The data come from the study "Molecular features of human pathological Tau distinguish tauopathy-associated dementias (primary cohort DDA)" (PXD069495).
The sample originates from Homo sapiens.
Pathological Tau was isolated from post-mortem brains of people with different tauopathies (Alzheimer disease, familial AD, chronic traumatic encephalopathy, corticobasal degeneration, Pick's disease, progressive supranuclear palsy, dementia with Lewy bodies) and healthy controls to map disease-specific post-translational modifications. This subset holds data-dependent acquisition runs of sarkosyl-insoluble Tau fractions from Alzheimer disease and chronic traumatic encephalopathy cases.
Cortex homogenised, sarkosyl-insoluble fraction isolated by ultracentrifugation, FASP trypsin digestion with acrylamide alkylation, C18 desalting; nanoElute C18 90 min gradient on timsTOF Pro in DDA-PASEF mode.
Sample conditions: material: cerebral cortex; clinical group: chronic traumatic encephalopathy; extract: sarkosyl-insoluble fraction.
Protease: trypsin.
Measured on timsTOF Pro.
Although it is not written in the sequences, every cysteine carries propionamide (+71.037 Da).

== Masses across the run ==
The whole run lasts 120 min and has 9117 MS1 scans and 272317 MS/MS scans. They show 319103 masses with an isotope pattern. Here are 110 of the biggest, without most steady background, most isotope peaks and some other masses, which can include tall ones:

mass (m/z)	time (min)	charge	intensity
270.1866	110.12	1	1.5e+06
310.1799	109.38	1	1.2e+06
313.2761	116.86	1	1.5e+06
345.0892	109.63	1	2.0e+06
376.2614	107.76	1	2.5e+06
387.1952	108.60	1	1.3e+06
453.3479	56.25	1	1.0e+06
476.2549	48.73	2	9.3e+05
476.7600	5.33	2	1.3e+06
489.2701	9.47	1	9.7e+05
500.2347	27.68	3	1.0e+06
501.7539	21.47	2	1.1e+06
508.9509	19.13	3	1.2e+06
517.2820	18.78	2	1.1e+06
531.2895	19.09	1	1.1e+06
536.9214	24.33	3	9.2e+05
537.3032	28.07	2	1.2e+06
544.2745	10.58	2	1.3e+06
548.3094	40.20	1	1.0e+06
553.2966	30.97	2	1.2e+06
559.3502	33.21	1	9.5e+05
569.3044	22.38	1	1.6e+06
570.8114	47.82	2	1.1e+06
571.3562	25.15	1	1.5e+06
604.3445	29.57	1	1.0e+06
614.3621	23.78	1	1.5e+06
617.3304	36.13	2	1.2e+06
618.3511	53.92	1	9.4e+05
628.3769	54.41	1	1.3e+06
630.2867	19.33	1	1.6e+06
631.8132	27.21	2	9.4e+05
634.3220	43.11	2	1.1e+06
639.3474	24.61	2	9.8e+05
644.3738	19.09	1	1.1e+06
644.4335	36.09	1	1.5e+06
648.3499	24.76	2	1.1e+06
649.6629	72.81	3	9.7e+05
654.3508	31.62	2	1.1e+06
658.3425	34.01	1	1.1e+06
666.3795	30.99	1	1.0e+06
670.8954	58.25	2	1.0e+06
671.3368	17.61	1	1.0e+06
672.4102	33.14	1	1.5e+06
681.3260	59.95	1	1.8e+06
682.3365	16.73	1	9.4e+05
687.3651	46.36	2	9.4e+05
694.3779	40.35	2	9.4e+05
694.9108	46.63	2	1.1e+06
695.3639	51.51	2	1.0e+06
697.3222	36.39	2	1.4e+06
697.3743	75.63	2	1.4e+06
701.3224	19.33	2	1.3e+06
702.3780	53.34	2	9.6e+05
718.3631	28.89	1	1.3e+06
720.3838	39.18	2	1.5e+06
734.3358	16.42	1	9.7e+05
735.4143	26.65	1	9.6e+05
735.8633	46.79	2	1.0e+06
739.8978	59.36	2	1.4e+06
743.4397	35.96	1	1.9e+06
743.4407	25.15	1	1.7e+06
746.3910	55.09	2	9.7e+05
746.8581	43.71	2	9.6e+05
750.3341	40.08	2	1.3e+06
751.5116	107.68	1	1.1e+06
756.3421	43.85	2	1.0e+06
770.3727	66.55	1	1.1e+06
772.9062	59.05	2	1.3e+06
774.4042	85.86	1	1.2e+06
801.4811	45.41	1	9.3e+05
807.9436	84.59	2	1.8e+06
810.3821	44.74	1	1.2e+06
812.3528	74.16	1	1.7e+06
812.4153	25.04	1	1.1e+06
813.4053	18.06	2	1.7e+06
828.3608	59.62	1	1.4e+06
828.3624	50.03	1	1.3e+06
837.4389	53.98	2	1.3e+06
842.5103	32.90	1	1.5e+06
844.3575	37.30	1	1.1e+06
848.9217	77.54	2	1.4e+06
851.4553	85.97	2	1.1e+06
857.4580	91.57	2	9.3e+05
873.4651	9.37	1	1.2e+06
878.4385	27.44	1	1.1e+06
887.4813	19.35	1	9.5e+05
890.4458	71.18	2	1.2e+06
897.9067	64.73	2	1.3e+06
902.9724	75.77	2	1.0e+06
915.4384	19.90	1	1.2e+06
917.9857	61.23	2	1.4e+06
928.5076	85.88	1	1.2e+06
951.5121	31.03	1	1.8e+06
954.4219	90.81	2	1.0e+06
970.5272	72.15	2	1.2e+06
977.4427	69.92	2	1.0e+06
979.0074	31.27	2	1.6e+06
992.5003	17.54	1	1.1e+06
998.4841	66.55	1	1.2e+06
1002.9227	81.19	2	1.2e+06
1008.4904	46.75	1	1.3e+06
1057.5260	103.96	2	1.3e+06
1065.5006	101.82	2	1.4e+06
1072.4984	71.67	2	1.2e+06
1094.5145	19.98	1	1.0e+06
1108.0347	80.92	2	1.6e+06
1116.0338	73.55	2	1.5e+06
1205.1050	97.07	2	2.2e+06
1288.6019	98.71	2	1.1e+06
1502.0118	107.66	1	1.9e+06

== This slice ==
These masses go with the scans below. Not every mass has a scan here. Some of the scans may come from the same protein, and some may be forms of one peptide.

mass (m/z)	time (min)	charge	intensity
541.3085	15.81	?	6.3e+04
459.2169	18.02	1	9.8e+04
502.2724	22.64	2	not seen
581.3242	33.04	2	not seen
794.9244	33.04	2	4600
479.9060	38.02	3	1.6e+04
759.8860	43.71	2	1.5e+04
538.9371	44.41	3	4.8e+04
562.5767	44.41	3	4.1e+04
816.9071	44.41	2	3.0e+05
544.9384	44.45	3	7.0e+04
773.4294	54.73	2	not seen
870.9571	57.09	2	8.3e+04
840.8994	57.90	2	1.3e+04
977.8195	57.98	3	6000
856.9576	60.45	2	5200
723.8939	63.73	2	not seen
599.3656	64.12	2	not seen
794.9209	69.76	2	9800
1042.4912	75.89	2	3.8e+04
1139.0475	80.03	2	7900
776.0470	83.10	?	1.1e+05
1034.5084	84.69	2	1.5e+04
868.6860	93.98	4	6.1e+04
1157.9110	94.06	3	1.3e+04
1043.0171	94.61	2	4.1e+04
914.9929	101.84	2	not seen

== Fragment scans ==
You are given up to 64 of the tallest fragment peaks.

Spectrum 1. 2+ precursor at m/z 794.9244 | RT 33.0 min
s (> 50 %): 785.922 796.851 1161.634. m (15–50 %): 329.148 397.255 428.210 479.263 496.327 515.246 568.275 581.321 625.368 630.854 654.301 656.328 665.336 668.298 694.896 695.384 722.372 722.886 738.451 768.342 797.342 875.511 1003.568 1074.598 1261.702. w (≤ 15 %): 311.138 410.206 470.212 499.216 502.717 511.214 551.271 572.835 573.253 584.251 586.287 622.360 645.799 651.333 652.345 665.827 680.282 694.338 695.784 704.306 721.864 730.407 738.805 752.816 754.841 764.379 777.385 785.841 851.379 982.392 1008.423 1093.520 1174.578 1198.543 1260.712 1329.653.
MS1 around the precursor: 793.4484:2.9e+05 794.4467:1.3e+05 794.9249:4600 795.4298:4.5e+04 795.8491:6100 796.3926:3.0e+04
Leading candidate: EAQVSAQHLEVHLK (confident, 99%)
Protein: Citron Rho-interacting kinase (CIT, O14578)
What each peak is: 785.922 parent-H2O++; 1161.634 y10; 630.854 y11++; 581.321 y10++; 1003.568 y8; 496.327 y4; 428.210 b4; 329.148 b3; 625.368 y5; 875.511 y7; 738.451 y6; 665.336 b12++; 479.263 int HLEV; 1074.598 y9; 656.328 b12-H2O++; 397.255 y3; 515.246 b5; 694.896 y12++; 568.275 b6-H2O; 721.864 b13++; 1093.520 b10; 730.407 y13++; 311.138 b3-H2O; 410.206 b4-H2O; 1260.712 y11; 1174.578 b11-H2O; 1329.653 b12; 586.287 b6

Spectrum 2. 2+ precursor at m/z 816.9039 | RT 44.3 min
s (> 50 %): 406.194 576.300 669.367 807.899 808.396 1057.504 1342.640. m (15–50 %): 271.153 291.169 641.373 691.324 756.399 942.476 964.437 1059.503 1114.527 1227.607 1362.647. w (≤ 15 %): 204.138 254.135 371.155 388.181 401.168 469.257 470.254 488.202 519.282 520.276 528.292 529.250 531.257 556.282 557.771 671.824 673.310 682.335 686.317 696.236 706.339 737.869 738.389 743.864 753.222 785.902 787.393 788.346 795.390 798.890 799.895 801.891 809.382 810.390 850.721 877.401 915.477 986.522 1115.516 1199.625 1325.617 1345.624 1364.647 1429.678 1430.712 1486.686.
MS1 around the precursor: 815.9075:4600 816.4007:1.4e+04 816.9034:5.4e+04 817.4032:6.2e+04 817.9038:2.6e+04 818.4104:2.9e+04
Leading candidate: NRPTSISWDGLDSGK (confident, 99%)
Protein: Phosphatidylethanolamine-binding protein 1 (PEBP1, P30086)
What each peak is: 576.300 y6; 1057.504 b9; 808.396 parent-NH3++; 1342.640 b12; 669.367 b6; 807.899 parent-H2O++; 406.194 y4; 756.399 b7; 291.169 y3; 942.476 b8; 964.437 y9; 691.324 y7; 1227.607 b11; 641.373 a6; 1362.647 y13; 1059.503 y10-H2O; 1114.527 b10; 271.153 b2; 671.824 b12++; 877.401 y8; 1486.686 b14; 556.282 b5; 673.310 y7-H2O; 528.292 a5; 469.257 b4; 738.389 b7-H2O; 1429.678 b13; 204.138 y2; 1199.625 a11; 519.282 y5; 706.339 b13-H2O++; 401.168 int DGLD; 529.250 b9++; 388.181 y4-H2O; 743.864 b14++; 1345.624 y13-NH3; 557.771 b10++; 1325.617 b12-NH3

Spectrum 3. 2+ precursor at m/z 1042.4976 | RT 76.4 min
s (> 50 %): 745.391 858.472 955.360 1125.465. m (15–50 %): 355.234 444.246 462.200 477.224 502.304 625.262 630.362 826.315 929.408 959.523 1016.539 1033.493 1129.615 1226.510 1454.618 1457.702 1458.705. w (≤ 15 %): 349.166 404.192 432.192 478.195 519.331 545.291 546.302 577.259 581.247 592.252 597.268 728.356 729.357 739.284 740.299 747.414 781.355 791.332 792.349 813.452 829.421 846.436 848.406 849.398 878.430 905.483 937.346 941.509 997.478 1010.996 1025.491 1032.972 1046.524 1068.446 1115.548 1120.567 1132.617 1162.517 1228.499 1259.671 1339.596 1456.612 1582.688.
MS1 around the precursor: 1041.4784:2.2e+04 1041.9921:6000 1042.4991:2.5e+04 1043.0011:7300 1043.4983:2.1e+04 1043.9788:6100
Leading candidate: LLQFQDLTGIESM[+15.9949]DQCR (confident, 99%)
Protein: FAS-associated factor 2 (FAF2, Q96CS3)
What each peak is: 1125.465 y9; 955.360 y7; 745.391 b6; 858.472 b7; 1226.510 y10; 826.315 y6; 959.523 b8; 1033.493 parent-H2O++; 630.362 b5; 355.234 b3; 929.408 y15++; 1016.539 b9; 1129.615 b10; 1454.618 y12; 477.224 y3; 502.304 b4; 1339.596 y11; 592.252 y4; 1068.446 y8; 937.346 y7-H2O; 941.509 b8-H2O; 728.356 b6-NH3; 739.284 y5; 349.166 y2; 404.192 int QFQ; 1582.688 y13; 1162.517 y10-CH4SO

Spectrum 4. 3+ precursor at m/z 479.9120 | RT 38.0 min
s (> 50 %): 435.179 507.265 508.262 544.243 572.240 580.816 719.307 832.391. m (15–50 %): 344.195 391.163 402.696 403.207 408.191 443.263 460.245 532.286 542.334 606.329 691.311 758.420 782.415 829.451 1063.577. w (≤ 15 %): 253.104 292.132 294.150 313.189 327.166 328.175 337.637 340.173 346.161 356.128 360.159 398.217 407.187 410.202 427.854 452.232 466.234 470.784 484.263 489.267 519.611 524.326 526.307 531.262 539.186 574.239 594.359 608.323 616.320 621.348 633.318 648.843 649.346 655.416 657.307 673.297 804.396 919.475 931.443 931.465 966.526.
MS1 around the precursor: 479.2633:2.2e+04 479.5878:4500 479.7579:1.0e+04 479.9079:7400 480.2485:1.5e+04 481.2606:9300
Leading candidate: [-18.0106]-EWHHFLVVNM[+15.9949]K (leaning, 70%)
Protein: Phosphatidylethanolamine-binding protein 1 (PEBP1, P30086), if the peptide is right
What each peak is: 572.240 b4; 544.243 a4; 719.307 b5; 435.179 b3; 832.391 b6; 507.265 y4; 443.263 y4-CH4SO; 606.329 y5; 691.311 a5; 344.195 y3-CH4SO; 542.334 y5-CH4SO; 408.191 y3; 391.163 y3-NH3; 360.159 b5++; 931.465 b7; 804.396 a6; 655.416 y6-CH4SO; 407.187 a3; 294.150 y2; 466.234 b7++; 313.189 int VVN

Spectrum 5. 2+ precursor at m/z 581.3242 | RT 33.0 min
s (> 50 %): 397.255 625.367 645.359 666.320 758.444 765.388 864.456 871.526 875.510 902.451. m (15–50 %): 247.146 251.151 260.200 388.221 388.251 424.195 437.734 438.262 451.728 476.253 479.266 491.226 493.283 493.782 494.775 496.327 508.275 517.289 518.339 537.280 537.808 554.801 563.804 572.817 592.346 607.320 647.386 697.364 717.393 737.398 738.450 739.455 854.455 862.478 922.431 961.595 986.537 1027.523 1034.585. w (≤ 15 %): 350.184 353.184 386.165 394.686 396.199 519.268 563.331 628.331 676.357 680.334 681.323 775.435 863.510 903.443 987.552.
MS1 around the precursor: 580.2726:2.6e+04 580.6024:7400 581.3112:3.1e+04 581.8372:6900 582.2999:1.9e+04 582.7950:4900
Compared with scan 1, the neutral mass is about 427.20 Da lighter. Shared peaks include that scan's y3, y4, y5, y6 and y7. Shifted by that mass, divided by the ion's charge: that scan's b10 to 666.320 (b6 here), b12 to 902.451 (b8 here), b12++ to 451.728 (b8++ here), b13++ to 508.275 (b9++ here).
Leading candidate: SAQHLEVHLK (confident, 99%)
Protein: Citron Rho-interacting kinase (CIT, O14578)
What each peak is: 765.388 b7; 875.510 y7; 666.320 b6; 397.255 y3; 902.451 b8; 625.367 y5; 424.195 b4; 537.280 b5; 738.450 y6; 479.266 int HLEV; 493.782 y8-NH3++; 451.728 b8++; 496.327 y4; 438.262 y7++; 737.398 a7; 493.283 y8-H2O++; 260.200 y2; 572.817 parent-NH3++; 537.808 y9++; 508.275 b9++; 251.151 int HL; 986.537 y8-NH3; 396.199 a4; 519.268 b5-H2O

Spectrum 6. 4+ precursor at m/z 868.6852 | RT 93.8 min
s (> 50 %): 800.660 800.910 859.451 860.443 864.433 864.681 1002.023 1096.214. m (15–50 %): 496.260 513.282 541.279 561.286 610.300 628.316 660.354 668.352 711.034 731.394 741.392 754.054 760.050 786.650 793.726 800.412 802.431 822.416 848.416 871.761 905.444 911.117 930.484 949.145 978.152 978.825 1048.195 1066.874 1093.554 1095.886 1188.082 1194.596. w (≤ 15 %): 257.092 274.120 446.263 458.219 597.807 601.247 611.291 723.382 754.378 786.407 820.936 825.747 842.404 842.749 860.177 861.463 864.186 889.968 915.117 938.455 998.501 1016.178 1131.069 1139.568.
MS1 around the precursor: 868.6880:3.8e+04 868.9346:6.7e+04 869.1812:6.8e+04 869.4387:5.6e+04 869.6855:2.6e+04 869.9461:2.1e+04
Leading candidate: WSGPLSLQEVDEQPQHPLHVTYAGAAVDELGK (confident, 99%)
Protein: Phosphatidylethanolamine-binding protein 1 (PEBP1, P30086)
What each peak is: 859.451 y9; 864.681 parent-NH3++++ M+1; 864.433 parent-NH3++++; 1002.023 y19++; 800.660 y30++++ M+1; 1096.214 y31+++ M+1; 800.910 y30++++ M+2; 930.484 y10; 660.354 y6; 1066.874 y30+++; 731.394 y7; 800.412 y30++++; 541.279 b5; 1093.554 y11; 1095.886 y31+++; 871.761 b23+++; 802.431 y8; 793.726 b21+++; 1188.082 y22++; 561.286 y5; 668.352 y19+++; 911.117 y25+++; 741.392 b7; 1194.596 y12; 628.316 b6; 754.054 y21+++; 513.282 a5; 760.050 b20+++; 711.034 y20+++; 610.300 b6-H2O; 274.120 b2; 1131.069 b20-NH3++; 597.807 y12++; 1139.568 b20++; 864.186 parent-H2O++++; 446.263 y4; 820.936 y16++; 998.501 b9; 723.382 b7-H2O

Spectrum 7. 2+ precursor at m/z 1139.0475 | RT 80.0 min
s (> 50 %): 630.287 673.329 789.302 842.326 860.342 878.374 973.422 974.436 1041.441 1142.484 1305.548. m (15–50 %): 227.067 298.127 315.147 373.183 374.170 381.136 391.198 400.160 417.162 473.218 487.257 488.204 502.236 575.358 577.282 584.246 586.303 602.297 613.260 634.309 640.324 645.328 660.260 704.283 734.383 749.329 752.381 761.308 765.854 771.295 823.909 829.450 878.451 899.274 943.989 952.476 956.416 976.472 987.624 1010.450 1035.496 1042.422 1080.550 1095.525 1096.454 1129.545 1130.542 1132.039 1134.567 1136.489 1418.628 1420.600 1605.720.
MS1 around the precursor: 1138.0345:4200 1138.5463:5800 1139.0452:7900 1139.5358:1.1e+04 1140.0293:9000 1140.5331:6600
Leading candidate: [-17.0265]-QYVQQPTDLSVDSVELTPM[+15.9949]K (fairly confident, 90%)
Protein: Hyccin 2 (HYCC2, Q8IXS8)
What each peak is: 630.287 b5; 502.236 b4; 1130.542 parent-NH3++; 952.476 y17++; 374.170 b3; 1134.567 y10; 734.383 y6; 391.198 y3; 602.297 y11-H2O++; 1035.496 y9; 613.260 b5-NH3
Further peaks fit a co-eluting peptide: EESAADWALYTYEDGSDDLK/2 at m/z 1139.48, with 417.162 b4; 577.282 y5; 749.329 y7; 789.302 b7; 860.342 b8; 878.374 y8; 973.422 b9; 1041.441 y9; 1136.489 b10; 1142.484 y10; 1305.548 y11; 1418.628 y12

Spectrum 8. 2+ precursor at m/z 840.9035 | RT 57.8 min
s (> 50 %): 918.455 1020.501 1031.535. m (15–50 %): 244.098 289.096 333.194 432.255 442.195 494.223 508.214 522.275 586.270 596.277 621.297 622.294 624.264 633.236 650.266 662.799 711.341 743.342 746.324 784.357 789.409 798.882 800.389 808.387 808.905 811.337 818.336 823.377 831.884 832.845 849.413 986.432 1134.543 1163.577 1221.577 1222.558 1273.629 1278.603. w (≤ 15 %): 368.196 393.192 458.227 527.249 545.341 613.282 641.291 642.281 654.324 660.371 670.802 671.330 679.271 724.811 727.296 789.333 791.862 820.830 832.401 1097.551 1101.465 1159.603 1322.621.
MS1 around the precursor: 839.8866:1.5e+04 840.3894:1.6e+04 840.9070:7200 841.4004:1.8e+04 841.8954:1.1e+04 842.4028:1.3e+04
Leading candidate: LM[+15.9949]M[+15.9949]NQLEEDLVSAR (confident, 99%)
Protein: Citron Rho-interacting kinase (CIT, O14578)
What each peak is: 918.455 y8; 1031.535 y9; 831.884 parent-H2O++; 586.270 b5-CH4SO; 333.194 y3; 808.905 parent-CH4SO++; 432.255 y4; 633.236 b5-NH3; 789.409 y7; 650.266 b5; 746.324 b6-NH3; 1273.629 y11; 784.357 y13++; 660.371 y6; 545.341 y5; 832.401 parent-NH3++; 1159.603 y10
Further peaks fit a co-eluting peptide: CNLDGSGLEVIDAM[+15.9949]R/2 at m/z 840.40, with 289.096 b2; 393.192 y3; 849.413 y7; 1163.577 y11; 1278.603 y12

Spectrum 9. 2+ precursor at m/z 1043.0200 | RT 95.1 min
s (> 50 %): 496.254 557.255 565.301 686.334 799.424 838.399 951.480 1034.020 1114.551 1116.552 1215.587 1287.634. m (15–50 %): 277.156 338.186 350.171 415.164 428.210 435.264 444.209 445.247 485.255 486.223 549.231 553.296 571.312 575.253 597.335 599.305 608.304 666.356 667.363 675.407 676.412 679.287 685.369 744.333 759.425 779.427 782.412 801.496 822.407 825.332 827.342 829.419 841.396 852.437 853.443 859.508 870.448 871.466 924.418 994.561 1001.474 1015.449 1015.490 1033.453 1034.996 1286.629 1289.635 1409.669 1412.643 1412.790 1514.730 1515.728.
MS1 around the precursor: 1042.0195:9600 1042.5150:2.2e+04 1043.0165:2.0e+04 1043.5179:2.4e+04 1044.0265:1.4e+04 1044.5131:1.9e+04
Leading candidate: SLLEQDLATYITECSSLK (fairly confident, 90%)
Protein: Citron Rho-interacting kinase (CIT, O14578)
What each peak is: 951.480 y8; 686.334 b6; 838.399 y7; 1215.587 y10; 1114.551 y9; 1116.552 b10-H2O; 1034.020 parent-H2O++; 799.424 b7; 1286.629 y11; 571.312 b5; 608.304 y5; 870.448 b8; 1515.728 y13 M+1; 853.443 b8-NH3; 599.305 y10-H2O++; 852.437 b8-H2O; 1514.730 y13; 553.296 b5-H2O; 428.210 int QDLA; 277.156 int YI
Further peaks fit a co-eluting peptide: FTYGFQNIVDAYGIGTYR/2 at m/z 1043.01, with 496.254 y4; 666.356 y6; 744.333 b6; 829.419 y7

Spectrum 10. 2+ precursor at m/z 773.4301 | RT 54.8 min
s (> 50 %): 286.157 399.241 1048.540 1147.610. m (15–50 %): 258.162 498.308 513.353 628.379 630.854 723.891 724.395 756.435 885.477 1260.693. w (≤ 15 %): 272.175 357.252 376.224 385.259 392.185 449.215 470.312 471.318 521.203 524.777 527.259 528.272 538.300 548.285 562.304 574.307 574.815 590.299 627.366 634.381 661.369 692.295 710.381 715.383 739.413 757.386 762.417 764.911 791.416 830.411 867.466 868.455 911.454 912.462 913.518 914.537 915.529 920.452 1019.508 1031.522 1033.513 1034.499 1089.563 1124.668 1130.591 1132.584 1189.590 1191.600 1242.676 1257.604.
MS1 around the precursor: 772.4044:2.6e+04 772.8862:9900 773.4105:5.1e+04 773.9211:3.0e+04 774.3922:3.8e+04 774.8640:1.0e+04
Leading candidate: VWLVYEQDRPLK (confident, 99%)
Protein: Phosphatidylethanolamine-binding protein 1 (PEBP1, P30086)
What each peak is: 1048.540 y8; 1147.610 y9; 399.241 b3; 286.157 b2; 1260.693 y10; 885.477 y7; 630.854 y10++; 756.435 y6; 513.353 y4; 724.395 y11++ M+1; 723.891 y11++; 258.162 a2; 628.379 y5; 498.308 b4; 661.369 b5; 562.304 int WLVY; 1189.590 b9; 574.307 y9++; 1031.522 y8-NH3; 357.252 y3; 524.777 y8++; 1130.591 y9-NH3; 392.185 int VYE; 868.455 y7-NH3; 1033.513 b8; 764.911 parent-NH3++; 470.312 a4; 1242.676 y10-H2O; 739.413 y6-NH3; 376.224 int LVY; 867.466 y7-H2O; 715.383 y11-NH3++

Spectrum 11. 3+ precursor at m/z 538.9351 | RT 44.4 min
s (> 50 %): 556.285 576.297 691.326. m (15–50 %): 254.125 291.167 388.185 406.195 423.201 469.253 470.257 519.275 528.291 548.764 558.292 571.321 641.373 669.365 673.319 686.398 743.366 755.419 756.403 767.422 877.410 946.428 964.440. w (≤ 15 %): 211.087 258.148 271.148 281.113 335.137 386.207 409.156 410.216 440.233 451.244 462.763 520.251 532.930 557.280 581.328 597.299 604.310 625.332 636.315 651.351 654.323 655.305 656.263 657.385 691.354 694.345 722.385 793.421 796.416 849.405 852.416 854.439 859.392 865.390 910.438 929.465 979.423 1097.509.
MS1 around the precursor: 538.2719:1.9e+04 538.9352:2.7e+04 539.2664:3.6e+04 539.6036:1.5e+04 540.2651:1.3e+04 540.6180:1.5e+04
Relative to scan 2, the neutral mass is about 18.01 Da lighter. The peaks in common include scan 2's b4, b5, b6, b7, y3, y4, y5 and y6. Shifted by that mass, divided by the ion's charge: that scan's b9++ to 520.251, b10++ to 548.764, y7 to 673.319, y8 to 859.392, y9 to 946.428.
Leading candidate: NRPTSISWD[-18.0106]GLDSGK (fairly confident, 85%)
Protein: Phosphatidylethanolamine-binding protein 1 (PEBP1, P30086)
What each peak is: 556.285 b5; 576.297 y6; 641.373 a6; 673.319 y7; 406.195 y4; 669.365 b6; 558.292 y6-H2O; 291.167 y3; 519.275 y5; 528.291 a5; 946.428 y9; 756.403 b7; 469.253 b4; 548.764 b10++; 254.125 b2-NH3; 388.185 y4-H2O; 532.930 parent-H2O+++; 451.244 b4-H2O; 651.351 b6-H2O; 520.251 b9++; 859.392 y8; 655.305 y7-H2O; 271.148 b2

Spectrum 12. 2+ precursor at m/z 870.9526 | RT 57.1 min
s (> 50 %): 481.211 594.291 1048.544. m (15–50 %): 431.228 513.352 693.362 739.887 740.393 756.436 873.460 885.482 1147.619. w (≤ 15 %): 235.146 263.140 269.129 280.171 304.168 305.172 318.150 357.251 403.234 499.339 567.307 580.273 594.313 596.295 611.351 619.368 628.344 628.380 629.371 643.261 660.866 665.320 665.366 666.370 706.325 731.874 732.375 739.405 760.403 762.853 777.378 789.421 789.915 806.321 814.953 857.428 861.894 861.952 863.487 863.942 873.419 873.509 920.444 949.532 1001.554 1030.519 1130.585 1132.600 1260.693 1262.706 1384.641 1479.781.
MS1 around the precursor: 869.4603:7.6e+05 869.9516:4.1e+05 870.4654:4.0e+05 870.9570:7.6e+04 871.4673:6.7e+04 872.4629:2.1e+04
Relative to scan 10, the neutral mass is about 195.04 Da heavier. Recurring here: scan 10's y3, y4, y5, y6, y7, y8, y9 and y10. Moved by the same mass: that scan's b2 to 481.211 (b3 here), b3 to 594.291 (b4 here), b4 to 693.362 (b5 here), b9 to 1384.641 (b10 here).
Leading candidate: YVW[+31.9898]LVYEQDRPLK (fairly confident, 90%)
Protein: Phosphatidylethanolamine-binding protein 1 (PEBP1, P30086)
What each peak is: 1048.544 y8; 481.211 b3; 594.291 b4; 756.436 y6; 693.362 b5; 1147.619 y9; 885.482 y7; 740.393 y11++ M+1; 431.228 int VW[+31.9898]L; 739.887 y11++; 513.352 y4; 235.146 a2; 739.405 y6-NH3; 357.251 y3; 1384.641 b10; 1260.693 y10; 628.380 y5; 611.351 y5-NH3; 665.366 a5; 263.140 b2; 861.952 parent-H2O++; 789.421 y12++; 1130.585 y9-NH3

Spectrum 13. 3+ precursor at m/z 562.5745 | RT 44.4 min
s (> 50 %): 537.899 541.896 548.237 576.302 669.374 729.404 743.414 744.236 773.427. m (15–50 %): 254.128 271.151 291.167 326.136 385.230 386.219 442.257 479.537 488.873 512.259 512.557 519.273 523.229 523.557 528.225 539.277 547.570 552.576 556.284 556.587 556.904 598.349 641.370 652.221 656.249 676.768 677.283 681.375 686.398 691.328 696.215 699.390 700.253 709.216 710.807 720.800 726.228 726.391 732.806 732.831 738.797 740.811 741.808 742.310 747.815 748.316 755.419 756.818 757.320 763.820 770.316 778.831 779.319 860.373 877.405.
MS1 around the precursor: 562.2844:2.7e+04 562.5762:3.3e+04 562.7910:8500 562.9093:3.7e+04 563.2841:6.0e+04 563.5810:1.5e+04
Relative to scan 2, this peptide measures about 52.91 Da heavier. The peaks in common include scan 2's b2, b5, b6, y3, y5 and y6. Moved by the same mass, divided by the ion's charge: scan 2's b14++ to 770.316, y7 to 744.236.
Leading candidate: NRPTSISWDGLDSGK with an iron(III) ion in place of three protons (+52.911 Da); the site is not settled (fairly confident, 90%)
Protein: Phosphatidylethanolamine-binding protein 1 (PEBP1, P30086)
What each peak is: 576.302 y6; 744.236 y7; 669.374 b6; 742.310 b13++ M+1; 741.808 b13++; 641.370 a6; 556.284 b5; 291.167 y3; 271.151 b2; 519.273 y5; 726.228 y7-H2O; 770.316 b14++; 254.128 b2-NH3; 556.904 parent-NH3+++

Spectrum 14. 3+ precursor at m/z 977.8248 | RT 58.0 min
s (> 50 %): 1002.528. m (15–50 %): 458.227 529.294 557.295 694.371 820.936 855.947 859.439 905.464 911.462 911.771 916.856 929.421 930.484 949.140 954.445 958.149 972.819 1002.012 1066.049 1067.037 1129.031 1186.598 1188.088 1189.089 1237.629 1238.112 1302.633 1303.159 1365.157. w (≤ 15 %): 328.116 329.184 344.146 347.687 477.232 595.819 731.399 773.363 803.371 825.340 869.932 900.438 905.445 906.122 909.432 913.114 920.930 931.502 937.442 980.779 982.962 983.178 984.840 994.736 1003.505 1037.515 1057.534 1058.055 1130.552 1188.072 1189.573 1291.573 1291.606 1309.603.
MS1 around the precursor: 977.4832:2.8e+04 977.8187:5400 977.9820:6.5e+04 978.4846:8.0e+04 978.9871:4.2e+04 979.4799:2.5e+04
Relative to scan 6, the neutral mass is about 540.26 Da lighter. Recurring here: scan 6's y7, y9, y10, y16++, y19++ and y22++.
Leading candidate: SLQEVDEQPQHPLHVTYAGAAVDELGK (fairly confident, 90%)
Protein: Phosphatidylethanolamine-binding protein 1 (PEBP1, P30086)
What each peak is: 1002.012 y19++; 557.295 b5; 929.421 b8; 1237.629 y23++; 458.227 b4; 930.484 y10; 820.936 y16++; 859.439 y9; 1188.088 y22++; 1066.049 y20++; 731.399 y7; 1057.534 y20-NH3++; 329.184 b3; 1291.606 b11; 1130.552 y21++; 344.146 int EVD

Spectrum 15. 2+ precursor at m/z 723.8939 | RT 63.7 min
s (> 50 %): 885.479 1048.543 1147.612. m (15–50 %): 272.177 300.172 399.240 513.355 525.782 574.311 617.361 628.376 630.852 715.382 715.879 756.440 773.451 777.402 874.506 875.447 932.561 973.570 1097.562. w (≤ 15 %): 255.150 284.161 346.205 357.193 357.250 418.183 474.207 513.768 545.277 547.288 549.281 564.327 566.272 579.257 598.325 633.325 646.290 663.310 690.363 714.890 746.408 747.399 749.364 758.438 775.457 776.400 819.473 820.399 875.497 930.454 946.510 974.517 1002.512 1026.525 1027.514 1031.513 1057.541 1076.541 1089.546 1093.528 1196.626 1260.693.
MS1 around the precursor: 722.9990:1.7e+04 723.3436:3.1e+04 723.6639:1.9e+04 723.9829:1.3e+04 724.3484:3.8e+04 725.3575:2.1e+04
Relative to scan 10, this peptide measures about 99.07 Da lighter. Shared peaks include scan 10's y5, y6, y7, y8, y9, y9++, y10 and y10++. Shifted by that mass: that scan's b3 to 300.172 (b2 here), b4 to 399.240 (b3 here).
Leading candidate: WLVYEQDRPLK (confident, 99%)
Protein: Phosphatidylethanolamine-binding protein 1 (PEBP1, P30086)
What each peak is: 1048.543 y8; 1147.612 y9; 885.479 y7; 399.240 b3; 272.177 a2; 574.311 y9++; 630.852 y10++; 300.172 b2; 756.440 y6; 628.376 y5; 513.355 y4; 715.382 parent-NH3++; 1260.693 y10; 714.890 parent-H2O++; 1031.513 y8-NH3; 357.250 y3

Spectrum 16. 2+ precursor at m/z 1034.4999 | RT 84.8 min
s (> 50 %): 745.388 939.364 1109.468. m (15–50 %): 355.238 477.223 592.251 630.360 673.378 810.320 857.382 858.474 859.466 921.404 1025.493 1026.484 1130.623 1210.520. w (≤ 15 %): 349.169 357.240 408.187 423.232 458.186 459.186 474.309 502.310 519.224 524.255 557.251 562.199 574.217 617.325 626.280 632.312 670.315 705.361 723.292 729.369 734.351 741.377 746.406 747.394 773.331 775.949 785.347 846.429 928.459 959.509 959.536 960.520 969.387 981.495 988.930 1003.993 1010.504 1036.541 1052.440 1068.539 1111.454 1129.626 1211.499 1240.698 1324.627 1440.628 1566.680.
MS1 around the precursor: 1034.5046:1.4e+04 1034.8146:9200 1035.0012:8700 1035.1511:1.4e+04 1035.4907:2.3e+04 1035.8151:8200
Relative to scan 3, this peptide measures about 16.00 Da lighter. Recurring here: scan 3's b5, b6, b7, b8, b10, y2, y3 and y4. Shifted by that mass: scan 3's y5 to 723.292, y6 to 810.320, y7 to 939.364, y8 to 1052.440, y9 to 1109.468.
Leading candidate: LLQFQDLTGIESMDQCR (confident, 99%)
Protein: FAS-associated factor 2 (FAF2, Q96CS3)
What each peak is: 939.364 y7; 1109.468 y9; 745.388 b6; 592.251 y4; 630.360 b5; 810.320 y6; 1025.493 parent-H2O++; 858.474 b7; 1210.520 y10; 355.238 b3; 477.223 y3; 921.404 y15++; 857.382 y14++; 474.309 a4; 1052.440 y8; 349.169 y2; 723.292 y5; 519.224 int QFQD; 1566.680 y13; 502.310 b4; 959.509 b8; 1129.626 b10

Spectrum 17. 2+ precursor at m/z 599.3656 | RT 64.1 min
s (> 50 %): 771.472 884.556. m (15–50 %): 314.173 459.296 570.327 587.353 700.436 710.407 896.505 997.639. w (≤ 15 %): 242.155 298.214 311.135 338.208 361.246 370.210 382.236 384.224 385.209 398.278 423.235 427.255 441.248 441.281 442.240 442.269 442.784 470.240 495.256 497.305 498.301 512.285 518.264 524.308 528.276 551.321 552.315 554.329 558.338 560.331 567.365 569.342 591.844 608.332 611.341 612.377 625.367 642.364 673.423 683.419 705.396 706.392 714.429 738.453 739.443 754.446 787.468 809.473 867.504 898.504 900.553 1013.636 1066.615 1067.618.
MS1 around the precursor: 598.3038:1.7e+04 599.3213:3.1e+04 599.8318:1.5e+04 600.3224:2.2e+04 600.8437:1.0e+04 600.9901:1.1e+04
Leading candidate: AEILALQQALK (confident, 99%)
Protein: Citron Rho-interacting kinase (CIT, O14578)
What each peak is: 771.472 y7; 884.556 y8; 700.436 y6; 314.173 b3; 587.353 y5; 997.639 y9; 459.296 y4; 570.327 y5-NH3; 441.248 int ALQQ; 754.446 y7-NH3; 442.269 y4-NH3; 427.255 b4; 739.443 b7; 298.214 int ILA; 441.281 y4-H2O; 683.419 y6-NH3; 498.301 b5; 867.504 b8; 442.784 y8++; 370.210 int LQQ

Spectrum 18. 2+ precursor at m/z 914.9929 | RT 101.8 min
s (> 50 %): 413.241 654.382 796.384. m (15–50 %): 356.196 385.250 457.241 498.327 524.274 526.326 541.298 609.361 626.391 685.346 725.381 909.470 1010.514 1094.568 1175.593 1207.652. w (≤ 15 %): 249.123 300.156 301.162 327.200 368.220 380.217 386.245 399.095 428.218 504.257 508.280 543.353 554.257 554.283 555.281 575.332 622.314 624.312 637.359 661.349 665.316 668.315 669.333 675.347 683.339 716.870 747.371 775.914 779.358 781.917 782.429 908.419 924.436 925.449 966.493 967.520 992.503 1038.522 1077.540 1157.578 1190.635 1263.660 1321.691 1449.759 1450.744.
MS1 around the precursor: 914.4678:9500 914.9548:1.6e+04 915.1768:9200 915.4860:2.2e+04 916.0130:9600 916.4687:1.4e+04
Leading candidate: LEGLIQPDDLINQLTF (confident, 99%)
Protein: FAS-associated factor 2 (FAF2, Q96CS3)
What each peak is: 654.382 b6; 413.241 b4; 1175.593 y10; 1094.568 b10; 526.326 b5; 1207.652 b11; 626.391 a6; 498.327 a5; 457.241 int NQLT; 300.156 b3; 1321.691 b12; 380.217 y3; 1157.578 y10-H2O; 508.280 y4; 622.314 y5; 249.123 y2-H2O; 1190.635 b11-NH3; 637.359 b6-NH3; 554.283 int PDDLI; 1077.540 b10-NH3; 1449.759 b13

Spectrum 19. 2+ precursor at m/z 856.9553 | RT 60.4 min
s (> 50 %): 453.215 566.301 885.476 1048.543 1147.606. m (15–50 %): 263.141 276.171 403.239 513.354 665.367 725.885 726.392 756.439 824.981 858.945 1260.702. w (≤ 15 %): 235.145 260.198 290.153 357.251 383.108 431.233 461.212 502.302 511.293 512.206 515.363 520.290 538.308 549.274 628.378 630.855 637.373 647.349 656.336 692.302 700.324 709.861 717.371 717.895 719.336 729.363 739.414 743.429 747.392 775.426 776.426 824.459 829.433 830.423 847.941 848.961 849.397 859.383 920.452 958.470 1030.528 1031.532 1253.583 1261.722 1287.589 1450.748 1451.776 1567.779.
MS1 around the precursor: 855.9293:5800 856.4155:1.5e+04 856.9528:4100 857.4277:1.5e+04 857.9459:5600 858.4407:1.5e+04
Compared with scan 12, this peptide measures about 27.99 Da lighter. Recurring here: that scan's y3, y4, y5, y6, y7, y8, y9 and y10. Moved by the same mass, divided by the ion's charge: that scan's b3 to 453.215, b4 to 566.301, b5 to 665.367, y11++ to 725.885, y12++ to 775.426.
Leading candidate: YVW[+3.9949]LVYEQDRPLK (fairly confident, 90%)
Protein: Phosphatidylethanolamine-binding protein 1 (PEBP1, P30086)
What each peak is: 1048.543 y8; 453.215 b3; 1147.606 y9; 566.301 b4; 885.476 y7; 726.392 y11++ M+1; 263.141 b2; 665.367 b5; 725.885 y11++; 1260.702 y10; 513.354 y4; 403.239 int VW[+3.9949]L; 756.439 y6; 235.145 a2; 628.378 y5; 357.251 y3; 630.855 y10++; 538.308 a4; 502.302 int VW[+3.9949]LV; 847.941 parent-H2O++; 260.198 y2; 739.414 y6-NH3; 290.153 int VW[+3.9949]; 1031.532 y8-NH3; 775.426 y12++; 647.349 b5-H2O; 717.371 y11-NH3++; 1030.528 y8-H2O; 637.373 a5

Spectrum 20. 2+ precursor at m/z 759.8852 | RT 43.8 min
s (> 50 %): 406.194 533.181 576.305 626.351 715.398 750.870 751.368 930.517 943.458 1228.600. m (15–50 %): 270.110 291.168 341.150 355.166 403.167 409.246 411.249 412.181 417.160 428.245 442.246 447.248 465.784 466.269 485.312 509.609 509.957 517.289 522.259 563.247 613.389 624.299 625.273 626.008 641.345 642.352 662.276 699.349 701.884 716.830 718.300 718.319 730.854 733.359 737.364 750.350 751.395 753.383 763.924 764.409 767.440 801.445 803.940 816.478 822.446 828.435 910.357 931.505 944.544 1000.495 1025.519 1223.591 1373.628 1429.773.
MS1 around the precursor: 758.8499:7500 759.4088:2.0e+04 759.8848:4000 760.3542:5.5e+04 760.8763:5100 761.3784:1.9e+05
Compared with scan 2, this peptide measures about 114.04 Da lighter. Shared peaks include that scan's y3, y4 and y6. Moved by the same mass: scan 2's b5 to 442.246 (b4 here), b7 to 642.352 (b6 here), b8 to 828.435 (b7 here), b9 to 943.458 (b8 here), b10 to 1000.495 (b9 here).
Leading candidate: RPTSISWDGLDSGK (confident, 99%)
Protein: Phosphatidylethanolamine-binding protein 1 (PEBP1, P30086)
What each peak is: 943.458 b8; 751.368 parent-NH3++; 406.194 y4; 750.870 parent-H2O++; 576.305 y6; 1228.600 b11; 291.168 y3; 642.352 b6; 624.299 y12-H2O++; 1000.495 b9; 442.246 b4; 828.435 b7

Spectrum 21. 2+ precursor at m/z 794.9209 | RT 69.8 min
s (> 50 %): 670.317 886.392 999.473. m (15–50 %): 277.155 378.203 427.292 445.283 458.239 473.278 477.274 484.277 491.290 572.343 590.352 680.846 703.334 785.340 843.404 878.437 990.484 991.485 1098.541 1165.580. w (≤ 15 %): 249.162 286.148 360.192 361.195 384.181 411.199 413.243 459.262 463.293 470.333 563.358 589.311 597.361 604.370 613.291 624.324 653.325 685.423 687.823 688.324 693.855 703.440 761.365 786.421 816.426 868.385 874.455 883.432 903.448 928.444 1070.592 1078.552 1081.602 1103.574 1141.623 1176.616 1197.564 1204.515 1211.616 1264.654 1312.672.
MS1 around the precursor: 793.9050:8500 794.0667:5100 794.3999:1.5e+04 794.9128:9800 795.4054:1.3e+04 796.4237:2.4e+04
Leading candidate: LYTLVLTDPDAPS[+27.9949]R (fairly confident, 85%)
Protein: Phosphatidylethanolamine-binding protein 1 (PEBP1, P30086)
What each peak is: 886.392 y8; 999.473 y9; 670.317 y6; 473.278 b4-H2O; 378.203 b3; 785.340 y7; 1098.541 y10; 590.352 b5; 491.290 b4; 477.274 int YTLV; 277.155 b2; 458.239 y4; 572.343 b5-H2O; 427.292 int TLVL; 1312.672 y12; 868.385 y8-H2O; 360.192 b3-H2O; 463.293 a4; 685.423 b6-H2O; 703.440 b6; 249.162 a2; 1211.616 y11

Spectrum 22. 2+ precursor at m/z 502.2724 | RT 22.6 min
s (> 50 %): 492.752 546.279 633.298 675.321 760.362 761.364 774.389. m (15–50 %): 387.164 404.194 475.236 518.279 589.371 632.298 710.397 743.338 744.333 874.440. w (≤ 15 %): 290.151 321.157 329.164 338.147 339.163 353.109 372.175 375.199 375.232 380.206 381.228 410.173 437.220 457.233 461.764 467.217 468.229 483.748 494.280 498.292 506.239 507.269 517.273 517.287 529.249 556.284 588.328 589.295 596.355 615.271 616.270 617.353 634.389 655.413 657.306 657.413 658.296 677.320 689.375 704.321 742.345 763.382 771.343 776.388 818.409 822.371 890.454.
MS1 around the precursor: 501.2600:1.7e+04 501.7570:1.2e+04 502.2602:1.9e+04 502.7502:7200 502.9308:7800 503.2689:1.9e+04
Leading candidate: HFLVVNM[+15.9949]K (doubtful, 35%)
Protein: Phosphatidylethanolamine-binding protein 1 (PEBP1, P30086), if the peptide is right
What each peak is: 710.397 b6; 655.413 y6-CH4SO; 589.295 y5-NH3; 596.355 b5; 507.269 y4; 380.206 b3-H2O

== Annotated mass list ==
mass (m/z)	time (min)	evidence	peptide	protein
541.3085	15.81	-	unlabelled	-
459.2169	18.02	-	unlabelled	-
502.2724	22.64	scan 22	HFLVVNM[+15.9949]K (only a guess)	PEBP1, if the peptide is right
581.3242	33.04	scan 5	SAQHLEVHLK	CIT
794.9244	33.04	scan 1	EAQVSAQHLEVHLK	CIT
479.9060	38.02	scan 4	[-18.0106]-EWHHFLVVNM[+15.9949]K (uncertain)	PEBP1, if the peptide is right
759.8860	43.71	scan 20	RPTSISWDGLDSGK	PEBP1
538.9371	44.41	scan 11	NRPTSISWD[-18.0106]GLDSGK	PEBP1
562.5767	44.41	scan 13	NRPTSISWDGLDSGK with an iron(III) ion in place of three protons (+52.911 Da) (unlocalised)	PEBP1
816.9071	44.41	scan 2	NRPTSISWDGLDSGK	PEBP1
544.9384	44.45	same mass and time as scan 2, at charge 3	NRPTSISWDGLDSGK	PEBP1
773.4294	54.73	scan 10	VWLVYEQDRPLK	PEBP1
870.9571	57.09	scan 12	YVW[+31.9898]LVYEQDRPLK	PEBP1
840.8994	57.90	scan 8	LM[+15.9949]M[+15.9949]NQLEEDLVSAR	CIT
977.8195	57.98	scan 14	SLQEVDEQPQHPLHVTYAGAAVDELGK	PEBP1
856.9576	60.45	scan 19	YVW[+3.9949]LVYEQDRPLK	PEBP1
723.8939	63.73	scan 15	WLVYEQDRPLK	PEBP1
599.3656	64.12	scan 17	AEILALQQALK	CIT
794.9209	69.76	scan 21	LYTLVLTDPDAPS[+27.9949]R	PEBP1
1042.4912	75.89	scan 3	LLQFQDLTGIESM[+15.9949]DQCR	FAF2
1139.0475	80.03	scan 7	[-17.0265]-QYVQQPTDLSVDSVELTPM[+15.9949]K	HYCC2
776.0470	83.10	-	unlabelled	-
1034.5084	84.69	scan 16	LLQFQDLTGIESMDQCR	FAF2
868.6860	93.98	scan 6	WSGPLSLQEVDEQPQHPLHVTYAGAAVDELGK	PEBP1
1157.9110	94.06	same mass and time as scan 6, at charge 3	WSGPLSLQEVDEQPQHPLHVTYAGAAVDELGK	PEBP1
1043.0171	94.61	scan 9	SLLEQDLATYITECSSLK	CIT
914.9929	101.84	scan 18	LEGLIQPDDLINQLTF	FAF2

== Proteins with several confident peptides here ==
- Scans 1, 5, 8, 9 and 17: 5 peptides of Citron Rho-interacting kinase (CIT, O14578). These scans cover residues 501-518, 566-579, 702-715 and 1098-1108 of its 2027 residues.
- Scans 2, 6, 10, 11, 12, 13, 14, 15, 19, 20 and 21: 8 peptides of Phosphatidylethanolamine-binding protein 1 (PEBP1, P30086). These scans cover residues 8-39, 48-76 and 120-132 of its 187 residues. Scans 4 and 22 may belong here too.
- Scans 3, 16 and 18: 2 peptides of FAS-associated factor 2 (FAF2, Q96CS3). These scans cover residues 17-33 and 249-264 of its 445 residues.